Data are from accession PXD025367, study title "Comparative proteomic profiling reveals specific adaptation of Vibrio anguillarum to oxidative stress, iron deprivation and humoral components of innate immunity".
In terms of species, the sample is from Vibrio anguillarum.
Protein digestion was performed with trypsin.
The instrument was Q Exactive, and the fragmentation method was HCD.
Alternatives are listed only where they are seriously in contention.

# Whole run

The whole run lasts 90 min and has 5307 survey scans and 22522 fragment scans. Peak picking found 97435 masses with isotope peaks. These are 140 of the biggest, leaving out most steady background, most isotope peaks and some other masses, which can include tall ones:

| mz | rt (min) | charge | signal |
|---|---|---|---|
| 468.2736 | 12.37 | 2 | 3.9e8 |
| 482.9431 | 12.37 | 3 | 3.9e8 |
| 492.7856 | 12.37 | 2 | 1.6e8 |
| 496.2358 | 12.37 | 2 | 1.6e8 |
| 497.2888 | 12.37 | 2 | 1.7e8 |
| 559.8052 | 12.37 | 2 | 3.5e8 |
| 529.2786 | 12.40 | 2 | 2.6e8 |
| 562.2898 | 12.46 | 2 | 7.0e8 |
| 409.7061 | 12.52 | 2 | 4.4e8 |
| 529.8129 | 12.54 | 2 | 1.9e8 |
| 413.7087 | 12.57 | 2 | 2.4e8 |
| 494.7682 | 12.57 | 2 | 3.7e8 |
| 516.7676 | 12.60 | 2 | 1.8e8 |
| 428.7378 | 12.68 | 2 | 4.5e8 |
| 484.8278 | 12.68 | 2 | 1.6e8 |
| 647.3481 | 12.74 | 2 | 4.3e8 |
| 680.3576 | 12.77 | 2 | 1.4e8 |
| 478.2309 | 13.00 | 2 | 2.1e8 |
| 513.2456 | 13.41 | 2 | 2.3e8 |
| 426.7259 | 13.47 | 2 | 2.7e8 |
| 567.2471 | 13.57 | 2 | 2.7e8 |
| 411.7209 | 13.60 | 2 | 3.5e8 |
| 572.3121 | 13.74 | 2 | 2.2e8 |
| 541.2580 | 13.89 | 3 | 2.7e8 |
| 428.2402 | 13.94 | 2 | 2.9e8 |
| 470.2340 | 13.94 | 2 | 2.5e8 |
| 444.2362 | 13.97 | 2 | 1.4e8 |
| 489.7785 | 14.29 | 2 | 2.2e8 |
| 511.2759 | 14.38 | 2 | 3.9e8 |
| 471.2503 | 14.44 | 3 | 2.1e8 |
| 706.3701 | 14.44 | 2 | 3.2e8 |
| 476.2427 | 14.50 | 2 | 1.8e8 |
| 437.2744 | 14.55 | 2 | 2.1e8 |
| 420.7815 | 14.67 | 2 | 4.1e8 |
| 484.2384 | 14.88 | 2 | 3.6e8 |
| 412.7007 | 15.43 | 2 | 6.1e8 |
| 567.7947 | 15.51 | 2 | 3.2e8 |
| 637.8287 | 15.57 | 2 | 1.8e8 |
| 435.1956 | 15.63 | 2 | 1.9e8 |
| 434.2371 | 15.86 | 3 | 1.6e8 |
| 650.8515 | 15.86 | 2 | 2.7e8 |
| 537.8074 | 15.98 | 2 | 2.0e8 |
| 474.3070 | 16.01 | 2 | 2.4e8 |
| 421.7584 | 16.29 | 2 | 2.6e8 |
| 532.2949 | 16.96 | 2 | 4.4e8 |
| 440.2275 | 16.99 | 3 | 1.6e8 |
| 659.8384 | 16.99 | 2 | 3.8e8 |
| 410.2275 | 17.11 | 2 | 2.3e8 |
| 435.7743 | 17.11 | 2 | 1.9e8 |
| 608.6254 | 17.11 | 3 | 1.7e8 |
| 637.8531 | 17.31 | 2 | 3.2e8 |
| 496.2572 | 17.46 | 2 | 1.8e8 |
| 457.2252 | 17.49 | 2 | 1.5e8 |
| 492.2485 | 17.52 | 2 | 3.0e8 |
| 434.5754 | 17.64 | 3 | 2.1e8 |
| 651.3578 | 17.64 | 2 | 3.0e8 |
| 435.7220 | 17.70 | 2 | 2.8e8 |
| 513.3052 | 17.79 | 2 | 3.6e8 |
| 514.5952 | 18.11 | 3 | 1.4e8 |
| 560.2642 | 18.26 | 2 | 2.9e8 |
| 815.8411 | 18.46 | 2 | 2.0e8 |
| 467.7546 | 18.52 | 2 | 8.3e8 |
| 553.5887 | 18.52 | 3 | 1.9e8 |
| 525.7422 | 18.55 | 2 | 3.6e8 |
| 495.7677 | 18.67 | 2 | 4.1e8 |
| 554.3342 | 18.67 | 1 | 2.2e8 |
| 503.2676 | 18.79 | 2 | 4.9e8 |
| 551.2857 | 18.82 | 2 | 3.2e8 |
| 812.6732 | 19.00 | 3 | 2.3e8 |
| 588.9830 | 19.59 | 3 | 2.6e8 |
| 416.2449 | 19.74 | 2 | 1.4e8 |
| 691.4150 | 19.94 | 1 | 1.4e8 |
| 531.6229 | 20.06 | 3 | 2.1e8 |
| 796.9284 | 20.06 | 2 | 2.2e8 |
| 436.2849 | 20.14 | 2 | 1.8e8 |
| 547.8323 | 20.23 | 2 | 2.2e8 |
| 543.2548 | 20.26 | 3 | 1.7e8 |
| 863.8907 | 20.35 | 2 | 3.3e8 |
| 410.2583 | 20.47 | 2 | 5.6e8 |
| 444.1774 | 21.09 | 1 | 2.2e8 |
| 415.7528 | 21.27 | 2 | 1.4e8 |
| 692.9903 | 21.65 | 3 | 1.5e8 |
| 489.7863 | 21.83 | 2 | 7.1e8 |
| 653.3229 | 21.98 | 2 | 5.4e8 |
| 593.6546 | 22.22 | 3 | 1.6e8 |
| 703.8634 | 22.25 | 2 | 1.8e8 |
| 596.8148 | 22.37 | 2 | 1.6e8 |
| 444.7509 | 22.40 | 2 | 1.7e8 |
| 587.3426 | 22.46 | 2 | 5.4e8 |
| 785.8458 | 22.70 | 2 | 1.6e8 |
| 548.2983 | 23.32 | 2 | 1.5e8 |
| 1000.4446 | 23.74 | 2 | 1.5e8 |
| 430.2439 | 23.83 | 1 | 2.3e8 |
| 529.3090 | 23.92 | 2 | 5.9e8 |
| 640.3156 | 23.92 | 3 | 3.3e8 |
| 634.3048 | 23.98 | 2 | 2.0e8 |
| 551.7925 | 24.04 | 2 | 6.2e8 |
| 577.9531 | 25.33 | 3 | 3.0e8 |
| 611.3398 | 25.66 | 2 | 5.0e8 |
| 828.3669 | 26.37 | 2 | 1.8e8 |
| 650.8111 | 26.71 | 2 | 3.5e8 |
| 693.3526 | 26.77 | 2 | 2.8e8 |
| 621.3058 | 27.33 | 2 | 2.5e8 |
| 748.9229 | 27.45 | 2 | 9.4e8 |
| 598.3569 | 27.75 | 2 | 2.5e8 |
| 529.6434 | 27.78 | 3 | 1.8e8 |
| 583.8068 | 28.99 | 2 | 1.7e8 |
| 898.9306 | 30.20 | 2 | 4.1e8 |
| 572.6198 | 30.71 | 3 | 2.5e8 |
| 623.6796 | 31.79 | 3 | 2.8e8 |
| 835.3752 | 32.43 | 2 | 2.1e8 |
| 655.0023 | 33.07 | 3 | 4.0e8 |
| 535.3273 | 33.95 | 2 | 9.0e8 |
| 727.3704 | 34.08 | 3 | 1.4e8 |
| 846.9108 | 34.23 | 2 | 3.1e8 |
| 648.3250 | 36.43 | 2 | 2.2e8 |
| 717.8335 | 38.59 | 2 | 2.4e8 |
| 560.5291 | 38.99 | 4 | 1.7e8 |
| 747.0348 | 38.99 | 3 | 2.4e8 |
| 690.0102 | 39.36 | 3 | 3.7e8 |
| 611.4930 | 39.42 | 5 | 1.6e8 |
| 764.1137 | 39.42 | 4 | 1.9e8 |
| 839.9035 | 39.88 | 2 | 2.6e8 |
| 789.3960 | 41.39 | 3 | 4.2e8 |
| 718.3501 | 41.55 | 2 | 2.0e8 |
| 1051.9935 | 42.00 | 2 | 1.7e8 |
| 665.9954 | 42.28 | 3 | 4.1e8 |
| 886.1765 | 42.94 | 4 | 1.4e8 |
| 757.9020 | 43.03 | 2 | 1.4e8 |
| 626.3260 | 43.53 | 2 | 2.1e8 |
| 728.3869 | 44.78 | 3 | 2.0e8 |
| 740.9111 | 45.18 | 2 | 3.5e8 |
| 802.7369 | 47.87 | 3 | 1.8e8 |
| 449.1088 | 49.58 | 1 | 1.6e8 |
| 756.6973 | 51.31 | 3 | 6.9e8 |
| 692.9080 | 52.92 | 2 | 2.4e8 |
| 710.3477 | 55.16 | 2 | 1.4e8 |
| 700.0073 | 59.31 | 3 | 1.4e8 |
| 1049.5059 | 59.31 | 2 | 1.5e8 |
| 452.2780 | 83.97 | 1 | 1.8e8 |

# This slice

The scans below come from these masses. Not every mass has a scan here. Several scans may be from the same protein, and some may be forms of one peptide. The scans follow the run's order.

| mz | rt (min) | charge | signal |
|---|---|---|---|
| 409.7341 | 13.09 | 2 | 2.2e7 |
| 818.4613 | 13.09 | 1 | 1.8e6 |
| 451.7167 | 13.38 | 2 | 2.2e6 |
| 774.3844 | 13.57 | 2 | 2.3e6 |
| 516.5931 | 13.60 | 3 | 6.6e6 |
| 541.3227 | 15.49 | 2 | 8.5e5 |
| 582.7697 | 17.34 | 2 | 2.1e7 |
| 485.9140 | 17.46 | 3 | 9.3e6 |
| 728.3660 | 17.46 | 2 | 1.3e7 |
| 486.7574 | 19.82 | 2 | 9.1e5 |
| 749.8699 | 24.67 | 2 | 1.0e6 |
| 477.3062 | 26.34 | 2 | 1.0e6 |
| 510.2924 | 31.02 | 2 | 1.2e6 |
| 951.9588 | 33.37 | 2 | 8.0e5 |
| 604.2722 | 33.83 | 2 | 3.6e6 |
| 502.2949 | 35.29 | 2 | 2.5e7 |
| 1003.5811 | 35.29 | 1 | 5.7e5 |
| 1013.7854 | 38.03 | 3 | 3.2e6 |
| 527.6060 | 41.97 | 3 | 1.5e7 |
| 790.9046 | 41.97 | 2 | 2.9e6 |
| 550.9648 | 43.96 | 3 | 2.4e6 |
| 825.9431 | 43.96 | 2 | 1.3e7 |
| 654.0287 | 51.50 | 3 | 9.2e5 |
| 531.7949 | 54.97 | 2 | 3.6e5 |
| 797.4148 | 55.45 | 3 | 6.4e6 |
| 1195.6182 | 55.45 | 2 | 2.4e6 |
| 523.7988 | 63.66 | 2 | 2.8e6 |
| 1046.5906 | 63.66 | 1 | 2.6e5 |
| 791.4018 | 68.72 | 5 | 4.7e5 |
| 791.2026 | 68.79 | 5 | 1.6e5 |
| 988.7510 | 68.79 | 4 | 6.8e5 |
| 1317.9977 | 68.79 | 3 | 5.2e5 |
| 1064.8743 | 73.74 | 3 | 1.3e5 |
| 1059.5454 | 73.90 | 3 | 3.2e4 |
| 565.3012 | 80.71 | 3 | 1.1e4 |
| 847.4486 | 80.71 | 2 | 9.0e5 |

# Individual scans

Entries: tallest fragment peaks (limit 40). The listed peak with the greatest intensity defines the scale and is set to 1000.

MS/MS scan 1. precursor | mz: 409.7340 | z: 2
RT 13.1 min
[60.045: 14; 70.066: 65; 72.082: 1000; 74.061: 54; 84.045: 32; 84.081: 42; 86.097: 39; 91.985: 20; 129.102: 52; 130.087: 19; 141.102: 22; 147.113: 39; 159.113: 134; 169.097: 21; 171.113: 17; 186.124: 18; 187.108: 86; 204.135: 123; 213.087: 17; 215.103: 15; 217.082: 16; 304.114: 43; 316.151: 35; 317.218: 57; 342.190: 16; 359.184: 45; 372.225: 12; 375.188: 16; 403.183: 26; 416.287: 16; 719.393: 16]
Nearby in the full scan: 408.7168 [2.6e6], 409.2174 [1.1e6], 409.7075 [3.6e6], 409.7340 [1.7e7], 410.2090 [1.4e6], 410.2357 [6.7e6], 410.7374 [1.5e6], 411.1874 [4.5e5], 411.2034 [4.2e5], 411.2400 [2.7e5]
Likeliest peptide: VSTDVIGK
Probability: 0.99
Protein: Ketol-acid reductoisomerase (NADP(+)) (ilvC, A0ABR9Z3U1)
Peak annotations:
Imm-S	60.045
Imm-V	72.082
Imm-T	74.061
Imm-K-NH3	84.081
Imm-L/I	86.097
y1-H2O	129.102
y1-NH3	130.087
y1	147.113
a2	159.113
b2-H2O	169.097
int. IG	171.113
y2-H2O	186.124
b2	187.108
y2	204.135
int. DV	215.103
int. TD	217.082
int. STD	304.114
int. TDV	316.151
y3	317.218
a4	375.188
b4	403.183
y4	416.287
y7	719.393

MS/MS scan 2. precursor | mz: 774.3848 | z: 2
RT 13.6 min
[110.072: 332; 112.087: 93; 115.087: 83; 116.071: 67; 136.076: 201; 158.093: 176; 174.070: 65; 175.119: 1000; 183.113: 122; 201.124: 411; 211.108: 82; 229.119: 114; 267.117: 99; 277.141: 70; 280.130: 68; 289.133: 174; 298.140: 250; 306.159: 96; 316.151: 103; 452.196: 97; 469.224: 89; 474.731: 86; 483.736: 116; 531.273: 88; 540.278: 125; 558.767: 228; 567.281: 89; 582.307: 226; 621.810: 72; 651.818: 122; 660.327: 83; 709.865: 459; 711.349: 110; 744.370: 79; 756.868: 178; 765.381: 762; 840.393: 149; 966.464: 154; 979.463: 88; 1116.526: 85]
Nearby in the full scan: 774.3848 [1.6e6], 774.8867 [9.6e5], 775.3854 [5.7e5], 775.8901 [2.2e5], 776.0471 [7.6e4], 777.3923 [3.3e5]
Likeliest peptide: EVSVHREEIYMR
Probability: 0.99
Protein: Translational regulator CsrA (csrA, A0A191W1G4)
Peak annotations:
Imm-H	110.072
Imm-R-NH3	112.087
Imm-Y	136.076
y1-NH3	158.093
y1	175.119
a2	201.124
b2-H2O	211.108
b2	229.119
y2-NH3	289.133
b3-H2O	298.140
y2	306.159
b3	316.151
y3-NH3	452.196
y3	469.224
b8-H2O++	474.731
b8++	483.736
b9-H2O++	531.273
b9++	540.278
y8-NH3++	558.767
y8++	567.281
y4	582.307
b10++	621.810
y10-NH3++	651.818
y10++	660.327
y11++	709.865
y5	711.349
precursor-H2O++	765.381
y6	840.393
b8	966.464
y7-NH3	979.463
y8-NH3	1116.526

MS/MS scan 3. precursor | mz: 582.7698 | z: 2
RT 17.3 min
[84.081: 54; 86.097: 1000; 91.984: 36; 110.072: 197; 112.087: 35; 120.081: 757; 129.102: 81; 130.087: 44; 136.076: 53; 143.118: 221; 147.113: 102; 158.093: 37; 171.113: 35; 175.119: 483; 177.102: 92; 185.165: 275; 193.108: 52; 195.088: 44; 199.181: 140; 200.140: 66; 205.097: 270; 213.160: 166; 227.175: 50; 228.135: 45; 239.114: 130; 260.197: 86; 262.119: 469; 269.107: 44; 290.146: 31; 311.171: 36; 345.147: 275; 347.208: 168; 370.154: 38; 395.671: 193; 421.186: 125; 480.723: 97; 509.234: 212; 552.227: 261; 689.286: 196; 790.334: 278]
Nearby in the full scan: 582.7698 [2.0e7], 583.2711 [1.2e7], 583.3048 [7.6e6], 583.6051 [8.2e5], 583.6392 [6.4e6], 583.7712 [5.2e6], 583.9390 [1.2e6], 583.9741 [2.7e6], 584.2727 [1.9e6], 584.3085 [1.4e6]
Likeliest peptide: FGGITHMMDR
Probability: 0.99
Protein: Ketol-acid reductoisomerase (NADP(+)) (ilvC, A0ABR9Z3U1)
Peak annotations:
Imm-L/I	86.097
Imm-H	110.072
Imm-R-NH3	112.087
Imm-F	120.081
int. GI-CO	143.118
y1-NH3	158.093
int. GI	171.113
y1	175.119
a2	177.102
b2	205.097
int. GGI	228.135
int. TH	239.114
b3	262.119
int. HM	269.107
y2	290.146
y5++	345.147
int. THM	370.154
y6++	395.671
y3	421.186
y8++	480.723
y9++	509.234
y4	552.227
y5	689.286
y6	790.334

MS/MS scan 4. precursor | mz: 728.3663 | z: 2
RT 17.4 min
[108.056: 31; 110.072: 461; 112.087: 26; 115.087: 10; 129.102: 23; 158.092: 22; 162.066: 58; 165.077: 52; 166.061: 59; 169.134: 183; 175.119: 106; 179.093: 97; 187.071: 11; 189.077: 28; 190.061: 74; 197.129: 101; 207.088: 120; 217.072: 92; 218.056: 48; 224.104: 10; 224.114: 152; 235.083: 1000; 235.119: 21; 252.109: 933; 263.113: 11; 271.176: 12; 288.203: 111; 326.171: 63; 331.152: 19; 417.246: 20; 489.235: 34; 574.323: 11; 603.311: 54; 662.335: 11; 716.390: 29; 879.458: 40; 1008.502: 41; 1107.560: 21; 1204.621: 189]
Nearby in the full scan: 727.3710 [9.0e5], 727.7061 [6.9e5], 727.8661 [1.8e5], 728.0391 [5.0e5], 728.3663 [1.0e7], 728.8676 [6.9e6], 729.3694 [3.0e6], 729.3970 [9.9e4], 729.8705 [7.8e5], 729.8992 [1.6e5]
Likeliest peptide: NHPVEYIGEELR
Probability: 0.99
Protein: Ketol-acid reductoisomerase (NADP(+)) (ilvC, A0ABR9Z3U1)
Peak annotations:
Imm-H	110.072
Imm-R-NH3	112.087
y1-NH3	158.092
int. PV-CO	169.134
y1	175.119
int. GE	187.071
int. PV	197.129
a2	224.114
b2-NH3	235.083
int. HP	235.119
b2	252.109
y2-NH3	271.176
y2	288.203
int. PVE	326.171
b3-H2O	331.152
y3	417.246
int. PVEY	489.235
y5	603.311
y11-H2O++	662.335
y6	716.390
y7	879.458
y8	1008.502
y9	1107.560
y10	1204.621

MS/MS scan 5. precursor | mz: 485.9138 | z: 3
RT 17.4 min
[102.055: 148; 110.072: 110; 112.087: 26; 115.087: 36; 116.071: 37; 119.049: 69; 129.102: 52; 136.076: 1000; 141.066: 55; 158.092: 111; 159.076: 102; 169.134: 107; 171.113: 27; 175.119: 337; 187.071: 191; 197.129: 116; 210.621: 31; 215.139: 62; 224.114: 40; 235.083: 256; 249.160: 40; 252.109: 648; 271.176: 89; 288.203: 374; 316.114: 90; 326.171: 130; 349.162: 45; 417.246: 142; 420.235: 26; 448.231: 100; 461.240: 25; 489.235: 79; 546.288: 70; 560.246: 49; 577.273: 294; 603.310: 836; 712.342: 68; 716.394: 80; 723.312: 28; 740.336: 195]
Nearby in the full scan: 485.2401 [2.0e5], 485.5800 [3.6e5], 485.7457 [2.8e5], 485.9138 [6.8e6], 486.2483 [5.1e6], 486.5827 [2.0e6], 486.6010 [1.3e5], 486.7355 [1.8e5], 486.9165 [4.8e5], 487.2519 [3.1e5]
The same neutral mass as scan 4, at another charge and at about the same time. Recurring here: scan 4's b2, y1, y2, y3, y5 and y6.
Likeliest peptide: NHPVEYIGEELR
Probability: 0.99
Protein: Ketol-acid reductoisomerase (NADP(+)) (ilvC, A0ABR9Z3U1)
Peak annotations:
Imm-E	102.055
Imm-H	110.072
Imm-R-NH3	112.087
Imm-Y	136.076
y1-NH3	158.092
int. GE-CO	159.076
int. PV-CO	169.134
int. IG	171.113
y1	175.119
int. GE	187.071
int. PV	197.129
a2	224.114
b2-NH3	235.083
b2	252.109
y2-NH3	271.176
y2	288.203
int. GEE	316.114
int. PVE	326.171
b3	349.162
y3	417.246
a4	420.235
b4	448.231
int. PVEY	489.235
y4	546.288
b5-NH3	560.246
b5	577.273
y5	603.310
a6	712.342
y6	716.394
b6-NH3	723.312
b6	740.336

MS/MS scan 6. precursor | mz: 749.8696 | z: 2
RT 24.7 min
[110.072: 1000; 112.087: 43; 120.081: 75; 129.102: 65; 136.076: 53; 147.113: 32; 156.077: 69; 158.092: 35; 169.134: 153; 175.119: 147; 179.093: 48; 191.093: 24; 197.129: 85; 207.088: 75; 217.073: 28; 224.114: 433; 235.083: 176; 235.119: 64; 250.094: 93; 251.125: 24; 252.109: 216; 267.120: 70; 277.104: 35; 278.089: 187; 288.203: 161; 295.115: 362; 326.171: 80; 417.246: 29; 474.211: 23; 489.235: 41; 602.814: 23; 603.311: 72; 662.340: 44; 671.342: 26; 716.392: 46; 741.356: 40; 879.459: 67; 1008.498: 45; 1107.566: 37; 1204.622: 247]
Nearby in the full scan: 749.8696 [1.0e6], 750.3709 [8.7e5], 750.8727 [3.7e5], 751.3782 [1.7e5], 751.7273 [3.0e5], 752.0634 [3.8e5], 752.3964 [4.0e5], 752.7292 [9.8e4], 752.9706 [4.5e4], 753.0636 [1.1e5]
Against scan 5, the neutral mass is about 43.01 Da heavier. Shared peaks include that scan's y1, y2, y3, y5 and y6. Shifted by that mass: that scan's b2 to 295.115.
Likeliest peptide: [Carbamyl]-NHPVEYIGEELR
Probability: 0.80
Protein: Ketol-acid reductoisomerase (NADP(+)) (ilvC, A0ABR9Z3U1), if the peptide is right
Peak annotations:
Imm-H	110.072
Imm-R-NH3	112.087
Imm-Y	136.076
y1-NH3	158.092
int. PV-CO	169.134
y1	175.119
int. PV	197.129
int. HP	235.119
a2	267.120
b2-H2O	277.104
b2-NH3	278.089
y2	288.203
b2	295.115
int. PVE	326.171
y3	417.246
b4-NH3	474.211
int. PVEY	489.235
y10++	602.814
y5	603.311
y11-H2O++	662.340
y11++	671.342
y6	716.392
precursor-NH3++	741.356
y7	879.459
y8	1008.498
y9	1107.566
y10	1204.622

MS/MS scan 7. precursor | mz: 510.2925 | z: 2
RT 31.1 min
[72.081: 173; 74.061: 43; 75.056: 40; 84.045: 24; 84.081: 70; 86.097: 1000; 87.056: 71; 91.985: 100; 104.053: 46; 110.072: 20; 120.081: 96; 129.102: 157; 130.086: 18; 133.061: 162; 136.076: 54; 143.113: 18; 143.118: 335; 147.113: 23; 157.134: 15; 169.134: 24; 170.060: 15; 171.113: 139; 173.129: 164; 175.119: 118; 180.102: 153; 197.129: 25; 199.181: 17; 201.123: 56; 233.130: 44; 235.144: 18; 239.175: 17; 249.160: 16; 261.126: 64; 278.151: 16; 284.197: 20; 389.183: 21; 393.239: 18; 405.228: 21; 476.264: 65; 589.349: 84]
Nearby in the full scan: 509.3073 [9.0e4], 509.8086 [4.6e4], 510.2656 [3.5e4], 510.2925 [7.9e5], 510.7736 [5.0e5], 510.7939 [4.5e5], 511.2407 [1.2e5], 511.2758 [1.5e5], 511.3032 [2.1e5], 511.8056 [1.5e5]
Likeliest peptide: GILM[Oxidation]IAMVR
Probability: 0.99
Protein: Ketol-acid reductoisomerase (NADP(+)) (ilvC, A0ABR9Z3U1)
Peak annotations:
Imm-V	72.081
Imm-L/I	86.097
Imm-M	104.053
a2	143.118
b2	171.113
y1	175.119
int. LM[Oxidation]-CO	233.130
int. LM[Oxidation]	261.126
b3	284.197
y3	405.228
y4	476.264
y5	589.349

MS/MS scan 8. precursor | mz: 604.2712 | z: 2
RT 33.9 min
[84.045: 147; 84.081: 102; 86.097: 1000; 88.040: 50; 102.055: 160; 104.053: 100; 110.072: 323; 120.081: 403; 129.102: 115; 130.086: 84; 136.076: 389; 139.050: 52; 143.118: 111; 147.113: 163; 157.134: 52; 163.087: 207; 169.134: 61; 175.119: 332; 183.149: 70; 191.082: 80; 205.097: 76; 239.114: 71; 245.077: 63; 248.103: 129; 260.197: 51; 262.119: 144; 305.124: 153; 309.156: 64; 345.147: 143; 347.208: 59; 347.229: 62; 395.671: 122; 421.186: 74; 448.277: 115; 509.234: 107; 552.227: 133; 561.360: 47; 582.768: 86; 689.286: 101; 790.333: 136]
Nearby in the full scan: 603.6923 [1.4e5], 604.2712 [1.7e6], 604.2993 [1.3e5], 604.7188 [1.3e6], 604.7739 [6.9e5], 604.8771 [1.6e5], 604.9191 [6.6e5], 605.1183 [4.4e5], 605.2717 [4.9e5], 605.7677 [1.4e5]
Relative to scan 3, the neutral mass is about 43.00 Da heavier. The peaks in common include scan 3's y1, y3, y4, y5, y5++, y6, y6++ and y9++. Shifted by that mass: scan 3's b2 to 248.103, b3 to 305.124.
Likeliest peptide: [Carbamyl]-FGGITHMMDR
Probability: 0.90
Protein: Ketol-acid reductoisomerase (NADP(+)) (ilvC, A0ABR9Z3U1)
Peak annotations:
Imm-L/I	86.097
Imm-D	88.040
Imm-M	104.053
Imm-H	110.072
Imm-F	120.081
a1	163.087
y1	175.119
b1	191.082
int. TH	239.114
b2	248.103
b3	305.124
y5++	345.147
y6++	395.671
y3	421.186
y9++	509.234
y4	552.227
y5	689.286
y6	790.333

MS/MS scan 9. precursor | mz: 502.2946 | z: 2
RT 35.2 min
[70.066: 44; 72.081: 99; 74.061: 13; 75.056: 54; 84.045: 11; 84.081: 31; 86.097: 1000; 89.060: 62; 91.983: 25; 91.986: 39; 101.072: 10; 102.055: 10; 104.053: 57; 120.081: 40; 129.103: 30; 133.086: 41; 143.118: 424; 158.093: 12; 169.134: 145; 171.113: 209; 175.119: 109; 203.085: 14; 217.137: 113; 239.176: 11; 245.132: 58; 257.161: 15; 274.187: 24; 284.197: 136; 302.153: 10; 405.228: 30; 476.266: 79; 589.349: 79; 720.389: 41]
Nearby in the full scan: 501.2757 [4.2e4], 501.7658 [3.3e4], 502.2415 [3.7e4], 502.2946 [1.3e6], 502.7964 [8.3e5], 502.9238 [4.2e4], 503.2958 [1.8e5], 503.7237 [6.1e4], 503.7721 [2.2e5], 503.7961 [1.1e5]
Against scan 7, this peptide measures about 16.00 Da lighter. Shared peaks include scan 7's b2, b3, y1, y3, y4 and y5.
Likeliest peptide: GILMIAMVR
Probability: 0.99
Protein: Ketol-acid reductoisomerase (NADP(+)) (ilvC, A0ABR9Z3U1)
Peak annotations:
Imm-V	72.081
Imm-L/I	86.097
Imm-M	104.053
a2	143.118
y1-NH3	158.093
b2	171.113
y1	175.119
int. AM	203.085
int. LM-CO	217.137
int. LM	245.132
y2-NH3	257.161
y2	274.187
b3	284.197
int. AMV	302.153
y3	405.228
y4	476.266
y5	589.349
y6	720.389

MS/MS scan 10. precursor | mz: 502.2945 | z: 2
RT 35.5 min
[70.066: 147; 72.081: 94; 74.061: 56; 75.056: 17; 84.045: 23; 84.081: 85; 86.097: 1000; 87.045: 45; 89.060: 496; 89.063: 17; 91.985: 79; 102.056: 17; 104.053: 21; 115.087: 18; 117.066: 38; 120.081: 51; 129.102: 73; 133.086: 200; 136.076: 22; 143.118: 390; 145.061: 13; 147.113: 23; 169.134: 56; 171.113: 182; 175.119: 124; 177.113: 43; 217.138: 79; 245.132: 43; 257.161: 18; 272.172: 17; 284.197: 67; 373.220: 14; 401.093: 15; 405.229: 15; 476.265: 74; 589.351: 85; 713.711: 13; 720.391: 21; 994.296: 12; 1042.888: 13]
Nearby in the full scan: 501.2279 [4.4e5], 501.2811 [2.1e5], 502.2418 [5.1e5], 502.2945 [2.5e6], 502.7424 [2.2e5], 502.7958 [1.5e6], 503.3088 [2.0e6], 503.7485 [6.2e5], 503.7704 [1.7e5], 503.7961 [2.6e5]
Same precursor as scan 9 and at about the same time. The peaks in common include scan 9's b2, b3, y1, y3, y4, y5 and y6.
Likeliest peptide: GILMIAMVR
Probability: 0.99
Protein: Ketol-acid reductoisomerase (NADP(+)) (ilvC, A0ABR9Z3U1)
Peak annotations:
Imm-V	72.081
Imm-L/I	86.097
Imm-M	104.053
a2	143.118
b2	171.113
y1	175.119
int. LM-CO	217.138
int. LM	245.132
y2-NH3	257.161
b3	284.197
y3	405.229
y4	476.265
y5	589.351
y6	720.391

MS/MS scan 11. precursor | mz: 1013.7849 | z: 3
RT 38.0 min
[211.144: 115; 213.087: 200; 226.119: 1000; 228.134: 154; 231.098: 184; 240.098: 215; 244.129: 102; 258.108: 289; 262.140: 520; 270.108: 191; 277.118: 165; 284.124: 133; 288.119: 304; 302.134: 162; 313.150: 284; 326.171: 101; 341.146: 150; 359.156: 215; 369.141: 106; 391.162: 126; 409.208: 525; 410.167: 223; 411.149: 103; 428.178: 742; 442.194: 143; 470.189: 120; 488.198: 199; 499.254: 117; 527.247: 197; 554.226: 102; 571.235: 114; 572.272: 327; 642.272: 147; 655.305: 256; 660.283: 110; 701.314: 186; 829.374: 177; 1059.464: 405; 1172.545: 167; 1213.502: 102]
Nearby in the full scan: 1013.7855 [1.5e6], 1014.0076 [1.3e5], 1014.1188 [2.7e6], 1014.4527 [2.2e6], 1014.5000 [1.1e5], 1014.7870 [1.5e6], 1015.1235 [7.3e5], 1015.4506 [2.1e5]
Likeliest peptide: AETGETAFENYPQSDVQITEQEYFDK
Probability: 0.90
Protein: Ketol-acid reductoisomerase (NADP(+)) (ilvC, A0ABR9Z3U1)
Peak annotations:
int. ET-H2O	213.087
int. PQ	226.119
int. VQ	228.134
int. ET	231.098
int. EQ-H2O	240.098
y2-H2O	244.129
int. EQ	258.108
y2	262.140
int. ETG-H2O	270.108
int. FE	277.118
b3-H2O	284.124
int. ETG	288.119
b3	302.134
int. PQS	313.150
b4-H2O	341.146
b4	359.156
int. FEN	391.162
y3	409.208
int. PQSD	428.178
b5-H2O	470.189
b5	488.198
int. PQSDV	527.247
int. FENY	554.226
b6-H2O	571.235
y4	572.272
b7-H2O	642.272
int. PQSDVQ	655.305
b7	660.283
y5	701.314
y6	829.374
y8	1059.464
y9	1172.545
b11	1213.502

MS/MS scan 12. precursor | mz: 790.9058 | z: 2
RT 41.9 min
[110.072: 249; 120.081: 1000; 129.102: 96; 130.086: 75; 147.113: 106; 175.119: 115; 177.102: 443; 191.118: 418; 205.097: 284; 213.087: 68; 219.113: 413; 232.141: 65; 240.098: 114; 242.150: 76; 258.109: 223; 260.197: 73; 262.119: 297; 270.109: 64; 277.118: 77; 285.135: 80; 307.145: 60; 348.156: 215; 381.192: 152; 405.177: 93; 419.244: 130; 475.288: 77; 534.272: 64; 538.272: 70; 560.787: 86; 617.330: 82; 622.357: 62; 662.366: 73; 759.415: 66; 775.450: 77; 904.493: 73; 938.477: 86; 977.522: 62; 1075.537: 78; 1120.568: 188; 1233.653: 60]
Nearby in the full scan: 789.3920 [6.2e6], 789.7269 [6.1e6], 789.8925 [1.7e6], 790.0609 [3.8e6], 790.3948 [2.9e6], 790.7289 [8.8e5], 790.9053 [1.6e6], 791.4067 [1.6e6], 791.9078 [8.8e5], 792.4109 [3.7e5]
Likeliest peptide: AFELSEELKDLMR
Probability: 0.99
Protein: Ketol-acid reductoisomerase (NADP(+)) (ilvC, A0ABR9Z3U1)
Peak annotations:
Imm-F	120.081
y1	175.119
a2	191.118
b2	219.113
int. FE	277.118
b3	348.156
y3	419.244
y4	534.272
y9++	560.787
y10++	617.330
y5	662.366
y6	775.450
y7	904.493
y9	1120.568
y10	1233.653

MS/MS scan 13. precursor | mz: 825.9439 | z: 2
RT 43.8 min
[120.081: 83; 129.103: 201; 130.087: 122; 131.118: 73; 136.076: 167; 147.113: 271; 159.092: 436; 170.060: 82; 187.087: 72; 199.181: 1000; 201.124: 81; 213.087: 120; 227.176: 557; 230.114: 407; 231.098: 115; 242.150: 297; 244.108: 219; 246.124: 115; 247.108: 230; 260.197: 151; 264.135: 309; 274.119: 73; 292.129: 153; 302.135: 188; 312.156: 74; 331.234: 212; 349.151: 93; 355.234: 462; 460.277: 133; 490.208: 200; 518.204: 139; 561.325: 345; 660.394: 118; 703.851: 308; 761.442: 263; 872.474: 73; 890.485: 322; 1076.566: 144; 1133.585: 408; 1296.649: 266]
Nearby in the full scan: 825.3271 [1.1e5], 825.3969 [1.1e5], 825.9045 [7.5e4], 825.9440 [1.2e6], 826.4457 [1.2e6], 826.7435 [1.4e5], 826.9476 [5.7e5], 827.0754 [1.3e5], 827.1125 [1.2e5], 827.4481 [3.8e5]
Likeliest peptide: LLQYGWETVTEALK
Probability: 0.99
Protein: Ketol-acid reductoisomerase (NADP(+)) (ilvC, A0ABR9Z3U1)
Peak annotations:
y1-H2O	129.103
y1-NH3	130.087
Imm-Y	136.076
y1	147.113
Imm-W	159.092
a2	199.181
int. TV	201.124
int. ET-H2O	213.087
b2	227.176
int. ET	231.098
int. LQ	242.150
int. GW	244.108
y2	260.197
int. QY-CO	264.135
int. QY	292.129
int. TEA	302.135
y3	331.234
int. QYG	349.151
b3	355.234
y4	460.277
y5	561.325
y6	660.394
y12-H2O++	703.851
y7	761.442
y8-H2O	872.474
y8	890.485
y9	1076.566
y10	1133.585
y11	1296.649

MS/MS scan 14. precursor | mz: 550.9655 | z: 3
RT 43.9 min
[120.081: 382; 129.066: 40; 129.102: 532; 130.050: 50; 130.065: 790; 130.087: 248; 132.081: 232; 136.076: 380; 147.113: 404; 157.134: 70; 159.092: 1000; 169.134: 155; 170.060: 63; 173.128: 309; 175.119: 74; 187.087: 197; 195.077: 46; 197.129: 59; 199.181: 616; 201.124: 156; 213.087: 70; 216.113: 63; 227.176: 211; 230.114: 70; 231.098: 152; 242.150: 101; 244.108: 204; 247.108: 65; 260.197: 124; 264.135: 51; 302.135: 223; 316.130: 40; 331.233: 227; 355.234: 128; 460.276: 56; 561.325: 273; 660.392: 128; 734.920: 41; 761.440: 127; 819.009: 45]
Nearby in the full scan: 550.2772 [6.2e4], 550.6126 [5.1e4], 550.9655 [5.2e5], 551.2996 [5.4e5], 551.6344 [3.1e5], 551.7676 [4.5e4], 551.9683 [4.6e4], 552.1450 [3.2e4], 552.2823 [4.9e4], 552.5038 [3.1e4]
The same neutral mass as scan 13, at another charge and at about the same time. Recurring here: scan 13's b3, y1, y2, y3, y4, y5, y6 and y7.
Likeliest peptide: LLQYGWETVTEALK
Probability: 0.99
Protein: Ketol-acid reductoisomerase (NADP(+)) (ilvC, A0ABR9Z3U1)
Peak annotations:
y1-H2O	129.102
y1-NH3	130.087
Imm-Y	136.076
y1	147.113
Imm-W	159.092
int. TV-CO	173.128
a2	199.181
int. TV	201.124
int. ET-H2O	213.087
int. GW-CO	216.113
b2	227.176
int. ET	231.098
int. LQ	242.150
int. GW	244.108
y2	260.197
int. TEA	302.135
int. WE	316.130
y3	331.233
b3	355.234
y4	460.276
y5	561.325
y6	660.392
y7	761.440

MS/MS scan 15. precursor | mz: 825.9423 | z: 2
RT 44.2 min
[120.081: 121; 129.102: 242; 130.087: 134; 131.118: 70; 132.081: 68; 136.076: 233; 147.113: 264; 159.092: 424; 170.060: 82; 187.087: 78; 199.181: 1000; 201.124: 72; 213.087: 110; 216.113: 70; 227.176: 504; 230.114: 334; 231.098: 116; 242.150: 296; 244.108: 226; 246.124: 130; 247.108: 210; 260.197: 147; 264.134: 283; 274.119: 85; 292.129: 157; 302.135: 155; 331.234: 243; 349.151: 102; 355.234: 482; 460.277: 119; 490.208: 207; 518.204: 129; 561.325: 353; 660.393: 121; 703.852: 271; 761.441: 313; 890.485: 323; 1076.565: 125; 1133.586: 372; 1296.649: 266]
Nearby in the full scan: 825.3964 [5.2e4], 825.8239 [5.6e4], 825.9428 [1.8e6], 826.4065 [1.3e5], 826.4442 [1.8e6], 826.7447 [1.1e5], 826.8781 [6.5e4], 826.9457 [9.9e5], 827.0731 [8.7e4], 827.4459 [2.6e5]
Same precursor as scan 13 and at about the same time. Recurring here: that scan's y4, y5, y6, y7, y8, y9, y10 and y11.
Likeliest peptide: LLQYGWETVTEALK
Probability: 0.99
Protein: Ketol-acid reductoisomerase (NADP(+)) (ilvC, A0ABR9Z3U1)
Peak annotations:
y1-H2O	129.102
y1-NH3	130.087
Imm-Y	136.076
y1	147.113
Imm-W	159.092
a2	199.181
int. TV	201.124
int. ET-H2O	213.087
int. GW-CO	216.113
b2	227.176
int. ET	231.098
int. LQ	242.150
int. GW	244.108
y2	260.197
int. QY-CO	264.134
int. QY	292.129
int. TEA	302.135
y3	331.234
int. QYG	349.151
b3	355.234
y4	460.277
y5	561.325
y6	660.393
y12-H2O++	703.852
y7	761.441
y8	890.485
y9	1076.565
y10	1133.586
y11	1296.649

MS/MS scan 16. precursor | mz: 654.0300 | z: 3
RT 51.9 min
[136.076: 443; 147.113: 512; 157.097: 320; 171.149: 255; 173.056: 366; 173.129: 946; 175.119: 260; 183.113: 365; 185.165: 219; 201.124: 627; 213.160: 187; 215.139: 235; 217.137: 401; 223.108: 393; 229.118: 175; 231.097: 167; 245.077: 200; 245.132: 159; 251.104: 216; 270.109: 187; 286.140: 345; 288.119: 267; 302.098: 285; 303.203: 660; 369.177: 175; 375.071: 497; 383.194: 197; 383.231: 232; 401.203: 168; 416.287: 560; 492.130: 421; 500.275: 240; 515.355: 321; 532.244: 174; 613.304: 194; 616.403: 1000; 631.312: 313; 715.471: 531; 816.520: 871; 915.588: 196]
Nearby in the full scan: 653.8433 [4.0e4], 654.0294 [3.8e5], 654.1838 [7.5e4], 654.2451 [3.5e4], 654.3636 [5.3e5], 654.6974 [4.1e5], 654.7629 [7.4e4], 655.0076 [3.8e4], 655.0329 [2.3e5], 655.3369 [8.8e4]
Likeliest peptide: VGETLMIGDEVTVTVLGVK
Probability: 0.99
Protein: Translational regulator CsrA (csrA, A0A191W1G4)
Peak annotations:
y1	147.113
b2	157.097
int. GD	173.056
int. VT-CO	173.129
int. VT-H2O	183.113
int. VL-CO	185.165
int. VT	201.124
int. VL	213.160
int. TL	215.139
int. LM-CO	217.137
int. EV	229.118
int. ET	231.097
int. DE	245.077
int. LM	245.132
int. GET-H2O	270.109
b3	286.140
int. GET	288.119
int. GDE	302.098
y3	303.203
b4-H2O	369.177
int. GETL	401.203
y4	416.287
b5	500.275
y5	515.355
b6-H2O	613.304
y6	616.403
b6	631.312
y7	715.471
y8	816.520
y9	915.588

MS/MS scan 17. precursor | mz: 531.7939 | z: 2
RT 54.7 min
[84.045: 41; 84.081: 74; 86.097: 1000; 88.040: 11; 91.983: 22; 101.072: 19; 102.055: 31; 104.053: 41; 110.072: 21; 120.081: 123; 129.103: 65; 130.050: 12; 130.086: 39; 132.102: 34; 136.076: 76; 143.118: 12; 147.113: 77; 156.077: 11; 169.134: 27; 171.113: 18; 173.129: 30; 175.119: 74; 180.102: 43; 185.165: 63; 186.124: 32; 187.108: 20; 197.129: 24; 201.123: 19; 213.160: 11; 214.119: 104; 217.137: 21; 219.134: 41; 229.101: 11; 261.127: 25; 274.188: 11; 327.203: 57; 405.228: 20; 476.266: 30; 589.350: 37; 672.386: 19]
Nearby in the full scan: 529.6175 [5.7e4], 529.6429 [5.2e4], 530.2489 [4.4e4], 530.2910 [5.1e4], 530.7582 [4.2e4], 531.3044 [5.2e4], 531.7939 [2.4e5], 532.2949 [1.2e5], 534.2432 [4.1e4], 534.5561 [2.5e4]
Compared with scan 7, this peptide measures about 43.00 Da heavier. Recurring here: scan 7's y1, y3, y4 and y5. Moved by the same mass: that scan's b2 to 214.119, b3 to 327.203.
Likeliest peptide: [Carbamyl]-GILM[Oxidation]IAMVR
Probability: 0.90
Protein: Ketol-acid reductoisomerase (NADP(+)) (ilvC, A0ABR9Z3U1)
Peak annotations:
Imm-L/I	86.097
Imm-M	104.053
y1	175.119
a2	186.124
b2	214.119
int. LM[Oxidation]	261.127
y2	274.188
b3	327.203
y3	405.228
y4	476.266
y5	589.350
y6-CH4SO	672.386

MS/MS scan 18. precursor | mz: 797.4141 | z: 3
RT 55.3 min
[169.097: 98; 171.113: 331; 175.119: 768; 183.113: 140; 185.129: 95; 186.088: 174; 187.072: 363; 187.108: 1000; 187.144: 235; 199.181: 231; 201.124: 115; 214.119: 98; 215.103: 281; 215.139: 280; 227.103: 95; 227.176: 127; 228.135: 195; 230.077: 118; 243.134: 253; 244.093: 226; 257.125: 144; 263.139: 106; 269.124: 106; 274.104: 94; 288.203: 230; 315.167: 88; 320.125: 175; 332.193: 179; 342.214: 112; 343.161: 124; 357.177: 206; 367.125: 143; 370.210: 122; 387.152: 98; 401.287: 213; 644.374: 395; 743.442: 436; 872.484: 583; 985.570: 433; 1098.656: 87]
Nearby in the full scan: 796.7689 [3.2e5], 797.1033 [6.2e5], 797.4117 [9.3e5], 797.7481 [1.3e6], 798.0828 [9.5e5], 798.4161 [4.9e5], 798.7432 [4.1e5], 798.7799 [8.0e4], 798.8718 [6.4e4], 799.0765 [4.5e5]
Likeliest peptide: GLGESSNFVDNATLIEVNEILR
Probability: 0.99
Protein: Ketol-acid reductoisomerase (NADP(+)) (ilvC, A0ABR9Z3U1)
Peak annotations:
b2	171.113
y1	175.119
int. NA	186.088
int. GE	187.072
int. VD-CO	187.108
int. TL-CO	187.144
int. LI-CO	199.181
int. VN	214.119
int. VD	215.103
int. TL	215.139
int. LI	227.176
b3	228.135
int. DN	230.077
int. IE	243.134
int. NE	244.093
int. GES	274.104
y2	288.203
int. EVN	343.161
b4	357.177
y3	401.287
y5	644.374
y6	743.442
y7	872.484
y8	985.570
y9	1098.656

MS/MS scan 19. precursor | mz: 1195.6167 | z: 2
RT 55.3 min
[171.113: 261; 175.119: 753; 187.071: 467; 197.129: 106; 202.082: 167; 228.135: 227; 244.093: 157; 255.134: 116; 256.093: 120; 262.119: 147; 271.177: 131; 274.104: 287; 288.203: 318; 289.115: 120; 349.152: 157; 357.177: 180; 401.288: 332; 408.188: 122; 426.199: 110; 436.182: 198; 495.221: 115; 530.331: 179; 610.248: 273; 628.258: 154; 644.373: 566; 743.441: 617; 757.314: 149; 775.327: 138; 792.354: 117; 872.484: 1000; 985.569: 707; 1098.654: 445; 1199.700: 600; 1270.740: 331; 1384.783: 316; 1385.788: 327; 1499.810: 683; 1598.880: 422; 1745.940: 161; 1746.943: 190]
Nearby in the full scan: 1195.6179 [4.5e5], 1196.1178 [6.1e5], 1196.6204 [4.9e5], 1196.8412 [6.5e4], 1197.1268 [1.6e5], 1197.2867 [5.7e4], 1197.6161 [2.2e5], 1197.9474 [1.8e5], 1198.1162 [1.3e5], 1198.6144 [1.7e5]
The same neutral mass as scan 18, in a different charge state and at about the same time. Shared peaks include that scan's y1, y2, y3, y5, y6, y7, y8 and y9.
Likeliest peptide: GLGESSNFVDNATLIEVNEILR
Probability: 0.99
Protein: Ketol-acid reductoisomerase (NADP(+)) (ilvC, A0ABR9Z3U1)
Peak annotations:
b2	171.113
y1	175.119
int. GE	187.071
int. SN	202.082
b3	228.135
int. NE	244.093
int. GES-H2O	256.093
int. NF	262.119
y2-NH3	271.177
int. GES	274.104
y2	288.203
int. SSN	289.115
int. SNF	349.152
b4	357.177
y3	401.288
b5-H2O	426.199
int. SSNF	436.182
y4	530.331
b7-NH3	628.258
y5	644.373
y6	743.441
b8-NH3	775.327
b8	792.354
y7	872.484
y8	985.569
y9	1098.654
y10	1199.700
y11	1270.740
y12	1384.783
y12 13C	1385.788
y13	1499.810
y14	1598.880
y15	1745.940
y15 13C	1746.943

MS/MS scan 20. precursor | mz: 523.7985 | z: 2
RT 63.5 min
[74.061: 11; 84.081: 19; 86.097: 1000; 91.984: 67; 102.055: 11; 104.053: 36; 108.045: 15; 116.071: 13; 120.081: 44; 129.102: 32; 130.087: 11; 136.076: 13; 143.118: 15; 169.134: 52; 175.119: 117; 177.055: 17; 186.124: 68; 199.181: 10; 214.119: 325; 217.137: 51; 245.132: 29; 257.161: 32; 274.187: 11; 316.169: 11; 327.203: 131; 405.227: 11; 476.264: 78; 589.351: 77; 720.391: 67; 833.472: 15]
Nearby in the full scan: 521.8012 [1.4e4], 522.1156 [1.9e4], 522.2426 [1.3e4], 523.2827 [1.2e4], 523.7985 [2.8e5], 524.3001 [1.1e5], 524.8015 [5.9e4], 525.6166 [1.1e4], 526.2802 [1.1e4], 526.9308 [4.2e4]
Relative to scan 17, the neutral mass is about 15.99 Da lighter. Recurring here: that scan's b2, b3, y1, y2, y3, y4 and y5.
Likeliest peptide: [Carbamyl]-GILMIAMVR
Probability: 0.85
Protein: Ketol-acid reductoisomerase (NADP(+)) (ilvC, A0ABR9Z3U1)
Peak annotations:
Imm-L/I	86.097
Imm-M	104.053
y1	175.119
a2	186.124
b2	214.119
int. LM-CO	217.137
int. LM	245.132
y2-NH3	257.161
y2	274.187
int. MIA	316.169
b3	327.203
y3	405.227
y4	476.264
y5	589.351
y6	720.391
y7	833.472

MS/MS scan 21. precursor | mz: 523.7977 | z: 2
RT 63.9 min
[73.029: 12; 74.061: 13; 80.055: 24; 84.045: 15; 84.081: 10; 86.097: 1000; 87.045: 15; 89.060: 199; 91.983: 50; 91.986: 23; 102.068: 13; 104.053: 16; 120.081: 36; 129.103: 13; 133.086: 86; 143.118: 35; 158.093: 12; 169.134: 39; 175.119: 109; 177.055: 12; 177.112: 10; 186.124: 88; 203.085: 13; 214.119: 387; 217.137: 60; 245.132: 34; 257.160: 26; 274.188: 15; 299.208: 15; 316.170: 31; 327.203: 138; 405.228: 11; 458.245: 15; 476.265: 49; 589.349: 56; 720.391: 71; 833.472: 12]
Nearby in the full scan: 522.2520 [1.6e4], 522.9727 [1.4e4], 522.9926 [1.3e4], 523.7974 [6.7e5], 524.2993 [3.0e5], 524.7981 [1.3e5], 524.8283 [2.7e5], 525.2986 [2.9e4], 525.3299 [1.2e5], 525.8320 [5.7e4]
Same precursor as scan 20 and at about the same time. The peaks in common include scan 20's b3, y1, y2, y3, y4, y5, y6 and y7.
Likeliest peptide: [Carbamyl]-GILMIAMVR
Probability: 0.90
Protein: Ketol-acid reductoisomerase (NADP(+)) (ilvC, A0ABR9Z3U1)
Peak annotations:
Imm-L/I	86.097
Imm-M	104.053
y1-NH3	158.093
y1	175.119
a2	186.124
int. AM	203.085
b2	214.119
int. LM-CO	217.137
int. LM	245.132
y2-NH3	257.160
y2	274.188
a3	299.208
int. MIA	316.170
b3	327.203
y3	405.228
b4	458.245
y4	476.265
y5	589.349
y6	720.391
y7	833.472

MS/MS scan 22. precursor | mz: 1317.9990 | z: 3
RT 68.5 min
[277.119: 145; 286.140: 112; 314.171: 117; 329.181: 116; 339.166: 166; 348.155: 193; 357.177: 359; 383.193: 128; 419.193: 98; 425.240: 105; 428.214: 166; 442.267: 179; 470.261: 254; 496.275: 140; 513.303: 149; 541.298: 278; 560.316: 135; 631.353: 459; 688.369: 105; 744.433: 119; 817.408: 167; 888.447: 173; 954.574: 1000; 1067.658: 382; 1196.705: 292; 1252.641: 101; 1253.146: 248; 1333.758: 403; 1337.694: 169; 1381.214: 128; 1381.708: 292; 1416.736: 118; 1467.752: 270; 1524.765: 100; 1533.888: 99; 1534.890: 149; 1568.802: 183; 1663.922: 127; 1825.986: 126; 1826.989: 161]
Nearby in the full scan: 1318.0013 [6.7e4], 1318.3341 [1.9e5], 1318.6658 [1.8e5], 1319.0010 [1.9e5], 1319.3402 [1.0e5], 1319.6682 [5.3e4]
Likeliest peptide: AGVELAFEAMTASGIVEESAYYESLHELPLIANTVAR
Probability: 0.99
Protein: Ketol-acid reductoisomerase (NADP(+)) (ilvC, A0ABR9Z3U1)
Peak annotations:
int. FE	277.119
int. GVE	286.140
int. ELA	314.171
a4	329.181
b4-H2O	339.166
int. AFE	348.155
b4	357.177
int. AFEA	419.193
a5	442.267
b5	470.261
a6	513.303
b6	541.298
y5	560.316
y6	631.353
b7	688.369
y7	744.433
b8	817.408
b9	888.447
y9	954.574
y10	1067.658
y11	1196.705
y22++	1252.641
y22++ 13C	1253.146
y12	1333.758
y24++	1337.694
y25++	1381.214
y25++ 13C	1381.708
y26++	1416.736
y14	1533.888
y14 13C	1534.890
y16	1825.986
y16 13C	1826.989

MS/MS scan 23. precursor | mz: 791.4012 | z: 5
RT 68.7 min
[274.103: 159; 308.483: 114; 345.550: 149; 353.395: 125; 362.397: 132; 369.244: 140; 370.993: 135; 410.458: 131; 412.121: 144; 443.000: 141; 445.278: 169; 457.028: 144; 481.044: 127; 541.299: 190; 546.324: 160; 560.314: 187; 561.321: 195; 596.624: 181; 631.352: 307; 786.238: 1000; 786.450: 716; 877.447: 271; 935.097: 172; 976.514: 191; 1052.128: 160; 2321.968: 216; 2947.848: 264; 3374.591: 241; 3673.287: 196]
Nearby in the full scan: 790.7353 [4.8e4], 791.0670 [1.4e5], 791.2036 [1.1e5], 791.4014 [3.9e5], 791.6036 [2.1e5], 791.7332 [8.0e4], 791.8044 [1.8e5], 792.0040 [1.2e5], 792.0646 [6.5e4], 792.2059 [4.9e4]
Likeliest peptide: AGVELAFEAMTASGIVEESAYYESLHELPLIANTVAR via the M+1 peak
Probability: 0.60
Protein: Ketol-acid reductoisomerase (NADP(+)) (ilvC, A0ABR9Z3U1), if the peptide is right
Peak annotations:
b6	541.299
y5	560.314
y5 13C	561.321
y6	631.352
b32-H2O	3374.591

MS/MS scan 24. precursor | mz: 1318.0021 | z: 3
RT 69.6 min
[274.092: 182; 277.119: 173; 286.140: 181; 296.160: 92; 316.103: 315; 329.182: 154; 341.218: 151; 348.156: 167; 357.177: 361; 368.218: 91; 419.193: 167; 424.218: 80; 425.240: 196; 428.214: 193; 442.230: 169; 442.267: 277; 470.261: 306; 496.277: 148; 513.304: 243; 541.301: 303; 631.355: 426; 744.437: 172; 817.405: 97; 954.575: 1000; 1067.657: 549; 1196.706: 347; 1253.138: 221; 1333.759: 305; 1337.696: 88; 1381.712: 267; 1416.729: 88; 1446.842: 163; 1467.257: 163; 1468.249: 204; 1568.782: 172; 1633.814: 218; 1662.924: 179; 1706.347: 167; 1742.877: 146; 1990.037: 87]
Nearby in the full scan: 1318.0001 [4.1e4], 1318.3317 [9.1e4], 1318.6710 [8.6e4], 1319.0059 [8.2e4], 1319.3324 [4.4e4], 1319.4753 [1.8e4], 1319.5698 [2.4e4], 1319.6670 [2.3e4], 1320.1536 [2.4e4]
The same precursor as scan 22. Recurring here: that scan's y6, y7, y9, y10, y11, y12, y24++ and y26++.
Likeliest peptide: AGVELAFEAMTASGIVEESAYYESLHELPLIANTVAR
Probability: 0.90
Protein: Ketol-acid reductoisomerase (NADP(+)) (ilvC, A0ABR9Z3U1)
Peak annotations:
int. FE	277.119
int. GVE	286.140
a4	329.182
int. AFE	348.156
b4	357.177
int. AFEA	419.193
a5	442.267
b5	470.261
a6	513.304
b6	541.301
y6	631.355
y7	744.437
b8	817.405
y9	954.575
y10	1067.657
y11	1196.706
y12	1333.759
y24++	1337.696
y26++	1416.729
y13	1446.842
y27++	1467.257
y15	1662.924
y31++	1706.347

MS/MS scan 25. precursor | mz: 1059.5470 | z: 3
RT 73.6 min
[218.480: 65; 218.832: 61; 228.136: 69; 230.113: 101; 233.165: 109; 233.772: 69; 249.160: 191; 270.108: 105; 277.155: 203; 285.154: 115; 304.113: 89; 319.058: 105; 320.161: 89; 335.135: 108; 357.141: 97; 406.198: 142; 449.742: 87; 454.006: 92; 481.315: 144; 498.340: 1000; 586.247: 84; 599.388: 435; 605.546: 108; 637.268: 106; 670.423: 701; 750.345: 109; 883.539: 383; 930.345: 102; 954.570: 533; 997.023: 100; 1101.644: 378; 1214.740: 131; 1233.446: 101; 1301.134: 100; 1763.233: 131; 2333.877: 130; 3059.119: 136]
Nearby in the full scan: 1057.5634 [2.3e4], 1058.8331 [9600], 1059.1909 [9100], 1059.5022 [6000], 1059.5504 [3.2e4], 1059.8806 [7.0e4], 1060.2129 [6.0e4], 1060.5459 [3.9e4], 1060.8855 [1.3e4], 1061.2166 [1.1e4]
Likeliest peptide: LYEMNVVISDTAEYGNYLFANVATPLLR
Probability: 0.90
Protein: Ketol-acid reductoisomerase (NADP(+)) (ilvC, A0ABR9Z3U1)
Peak annotations:
a2	249.160
b2	277.155
int. ANV	285.154
int. SDT	304.113
int. YGN	335.135
b3	406.198
y4-NH3	481.315
y4	498.340
y5	599.388
y6	670.423
b6	750.345
y8	883.539
y9	954.570
y10	1101.644
y11	1214.740

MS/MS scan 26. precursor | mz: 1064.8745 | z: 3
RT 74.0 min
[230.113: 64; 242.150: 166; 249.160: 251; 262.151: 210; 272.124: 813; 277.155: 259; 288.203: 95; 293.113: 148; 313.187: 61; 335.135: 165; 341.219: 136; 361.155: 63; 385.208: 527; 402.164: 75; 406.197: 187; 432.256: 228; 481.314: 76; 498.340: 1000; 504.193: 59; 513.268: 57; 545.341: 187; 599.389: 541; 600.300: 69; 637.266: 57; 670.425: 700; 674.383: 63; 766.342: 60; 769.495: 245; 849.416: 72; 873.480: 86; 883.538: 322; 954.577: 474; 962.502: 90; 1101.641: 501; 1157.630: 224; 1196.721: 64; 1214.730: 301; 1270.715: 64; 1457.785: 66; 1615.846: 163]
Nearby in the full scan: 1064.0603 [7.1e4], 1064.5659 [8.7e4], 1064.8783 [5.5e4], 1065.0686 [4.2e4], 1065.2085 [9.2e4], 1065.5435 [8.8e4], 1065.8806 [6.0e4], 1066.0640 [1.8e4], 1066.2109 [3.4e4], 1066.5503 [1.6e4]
Relative to scan 25, the neutral mass is about 15.98 Da heavier. Recurring here: that scan's b3, y4, y5, y6, y8, y9, y10 and y11. Shifted by that mass: scan 25's b6 to 766.342.
Likeliest peptide: LYEM[Oxidation]NVVISDTAEYGNYLFANVATPLLR
Probability: 0.90
Protein: Ketol-acid reductoisomerase (NADP(+)) (ilvC, A0ABR9Z3U1)
Peak annotations:
a2	249.160
b2	277.155
y2	288.203
int. YE	293.113
int. NVV	313.187
int. YGN	335.135
int. M[Oxidation]NV	361.155
b3	406.197
y4-NH3	481.314
y4	498.340
y5	599.389
y6	670.425
b6	766.342
y7	769.495
y8	883.538
y9	954.577
y10	1101.641
y11-H2O	1196.721
y11	1214.730

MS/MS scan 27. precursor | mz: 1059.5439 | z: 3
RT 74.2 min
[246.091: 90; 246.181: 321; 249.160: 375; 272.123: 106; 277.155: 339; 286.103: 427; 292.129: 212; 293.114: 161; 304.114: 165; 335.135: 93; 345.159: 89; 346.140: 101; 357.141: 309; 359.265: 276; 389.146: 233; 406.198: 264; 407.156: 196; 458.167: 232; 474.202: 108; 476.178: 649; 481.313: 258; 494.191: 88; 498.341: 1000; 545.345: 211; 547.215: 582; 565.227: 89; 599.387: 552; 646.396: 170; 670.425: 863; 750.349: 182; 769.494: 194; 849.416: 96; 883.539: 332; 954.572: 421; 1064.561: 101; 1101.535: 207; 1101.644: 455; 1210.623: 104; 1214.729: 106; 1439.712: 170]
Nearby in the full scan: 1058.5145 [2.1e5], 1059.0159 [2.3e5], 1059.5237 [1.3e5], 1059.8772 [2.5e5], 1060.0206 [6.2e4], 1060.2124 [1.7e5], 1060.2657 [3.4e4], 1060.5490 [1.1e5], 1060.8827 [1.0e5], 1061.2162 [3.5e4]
The same precursor as scan 25. The peaks in common include that scan's b6, y4, y5, y6, y8, y9, y10 and y11.
Likeliest peptide: LYEMNVVISDTAEYGNYLFANVATPLLR
Probability: 0.90
Protein: Ketol-acid reductoisomerase (NADP(+)) (ilvC, A0ABR9Z3U1)
Peak annotations:
int. MN	246.091
a2	249.160
b2	277.155
int. SDT-H2O	286.103
int. YE	293.114
int. SDT	304.114
int. YGN	335.135
int. MNV	345.159
b3	406.198
int. EMNV	474.202
y4-NH3	481.313
y4	498.341
y5	599.387
y6	670.425
b6	750.349
y7	769.494
b7	849.416
y8	883.539
y9	954.572
y10	1101.644
y11	1214.729

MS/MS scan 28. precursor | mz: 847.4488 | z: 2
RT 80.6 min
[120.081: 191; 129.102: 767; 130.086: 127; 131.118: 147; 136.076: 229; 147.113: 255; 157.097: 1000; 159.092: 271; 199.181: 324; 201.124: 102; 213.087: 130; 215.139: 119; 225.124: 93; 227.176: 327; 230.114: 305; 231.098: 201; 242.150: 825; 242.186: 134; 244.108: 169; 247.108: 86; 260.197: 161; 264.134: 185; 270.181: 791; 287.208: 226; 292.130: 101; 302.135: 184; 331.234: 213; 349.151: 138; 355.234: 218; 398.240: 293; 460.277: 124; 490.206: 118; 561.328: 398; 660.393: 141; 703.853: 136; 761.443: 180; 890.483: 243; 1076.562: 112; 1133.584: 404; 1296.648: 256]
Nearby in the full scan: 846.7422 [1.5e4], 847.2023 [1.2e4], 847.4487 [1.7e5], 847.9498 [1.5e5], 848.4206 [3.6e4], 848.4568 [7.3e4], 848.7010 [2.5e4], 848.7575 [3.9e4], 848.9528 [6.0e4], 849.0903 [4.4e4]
Against scan 14, this peptide measures about 43.01 Da heavier. The peaks in common include that scan's y1, y2, y3, y4, y5, y6 and y7. Shifted by that mass: scan 14's b2 to 270.181, b3 to 398.240.
Likeliest peptide: [Carbamyl]-LLQYGWETVTEALK
Probability: 0.90
Protein: Ketol-acid reductoisomerase (NADP(+)) (ilvC, A0ABR9Z3U1)
Peak annotations:
a1	129.102
y1-NH3	130.086
Imm-Y	136.076
y1	147.113
b1	157.097
Imm-W	159.092
int. TV	201.124
int. ET-H2O	213.087
int. ET	231.098
int. LQ	242.150
a2	242.186
int. GW	244.108
y2	260.197
int. QY-CO	264.134
b2	270.181
int. QY	292.130
int. TEA	302.135
y3	331.234
int. QYG	349.151
b3	398.240
y4	460.277
y5	561.328
y6	660.393
y12-H2O++	703.853
y7	761.443
y8	890.483
y9	1076.562
y11	1296.648

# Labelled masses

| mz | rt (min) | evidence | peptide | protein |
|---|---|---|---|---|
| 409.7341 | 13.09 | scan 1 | VSTDVIGK | ilvC |
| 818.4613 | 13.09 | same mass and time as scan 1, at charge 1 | VSTDVIGK | ilvC |
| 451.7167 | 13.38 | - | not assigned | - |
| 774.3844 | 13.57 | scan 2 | EVSVHREEIYMR | csrA |
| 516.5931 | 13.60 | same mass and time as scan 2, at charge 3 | EVSVHREEIYMR | csrA |
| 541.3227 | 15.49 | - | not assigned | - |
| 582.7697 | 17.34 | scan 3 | FGGITHMMDR | ilvC |
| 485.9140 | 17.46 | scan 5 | NHPVEYIGEELR | ilvC |
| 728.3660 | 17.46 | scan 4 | NHPVEYIGEELR | ilvC |
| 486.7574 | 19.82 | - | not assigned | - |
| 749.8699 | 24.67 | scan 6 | [Carbamyl]-NHPVEYIGEELR (uncertain) | ilvC, if the peptide is right |
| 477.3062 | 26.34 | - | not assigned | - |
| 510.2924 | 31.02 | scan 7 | GILM[Oxidation]IAMVR | ilvC |
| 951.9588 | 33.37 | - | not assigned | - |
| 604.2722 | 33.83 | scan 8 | [Carbamyl]-FGGITHMMDR | ilvC |
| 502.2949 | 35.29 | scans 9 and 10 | GILMIAMVR | ilvC |
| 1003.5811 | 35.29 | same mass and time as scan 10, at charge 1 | GILMIAMVR | ilvC |
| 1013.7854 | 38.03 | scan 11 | AETGETAFENYPQSDVQITEQEYFDK | ilvC |
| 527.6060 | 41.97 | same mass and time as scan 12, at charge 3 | AFELSEELKDLMR | ilvC |
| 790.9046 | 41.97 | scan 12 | AFELSEELKDLMR | ilvC |
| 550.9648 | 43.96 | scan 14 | LLQYGWETVTEALK | ilvC |
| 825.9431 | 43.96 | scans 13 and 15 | LLQYGWETVTEALK | ilvC |
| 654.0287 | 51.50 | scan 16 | VGETLMIGDEVTVTVLGVK | csrA |
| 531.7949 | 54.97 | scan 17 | [Carbamyl]-GILM[Oxidation]IAMVR | ilvC |
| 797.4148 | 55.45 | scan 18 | GLGESSNFVDNATLIEVNEILR | ilvC |
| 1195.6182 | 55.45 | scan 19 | GLGESSNFVDNATLIEVNEILR | ilvC |
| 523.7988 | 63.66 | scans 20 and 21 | [Carbamyl]-GILMIAMVR | ilvC |
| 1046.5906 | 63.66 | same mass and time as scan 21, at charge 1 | [Carbamyl]-GILMIAMVR | ilvC |
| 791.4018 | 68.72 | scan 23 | AGVELAFEAMTASGIVEESAYYESLHELPLIANTVAR via the M+1 peak (uncertain) | ilvC, if the peptide is right |
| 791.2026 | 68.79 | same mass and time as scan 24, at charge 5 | AGVELAFEAMTASGIVEESAYYESLHELPLIANTVAR | ilvC |
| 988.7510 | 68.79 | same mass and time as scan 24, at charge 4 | AGVELAFEAMTASGIVEESAYYESLHELPLIANTVAR | ilvC |
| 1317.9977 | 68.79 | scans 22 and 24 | AGVELAFEAMTASGIVEESAYYESLHELPLIANTVAR | ilvC |
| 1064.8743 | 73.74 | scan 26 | LYEM[Oxidation]NVVISDTAEYGNYLFANVATPLLR | ilvC |
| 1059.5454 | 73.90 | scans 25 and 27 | LYEMNVVISDTAEYGNYLFANVATPLLR | ilvC |
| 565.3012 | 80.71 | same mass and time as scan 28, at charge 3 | [Carbamyl]-LLQYGWETVTEALK | ilvC |
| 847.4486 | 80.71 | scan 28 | [Carbamyl]-LLQYGWETVTEALK | ilvC |

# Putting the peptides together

- Scans 1, 3, 4, 5, 7, 8, 9, 10, 11, 12, 13, 14, 15, 17, 18, 19, 20, 21, 22, 24, 25, 26, 27 and 28: 10 peptides of Ketol-acid reductoisomerase (NADP(+)) (ilvC, A0ABR9Z3U1). These scans cover residues 253-276, 285-297, 332-403, 406-433 and 440-481 of its 494 residues. Scans 6 and 23 may belong here too.
- Scans 2 and 16: 2 peptides of Translational regulator CsrA (csrA, A0A191W1G4). These scans cover residues 8-26 and 39-50 of its 65 residues.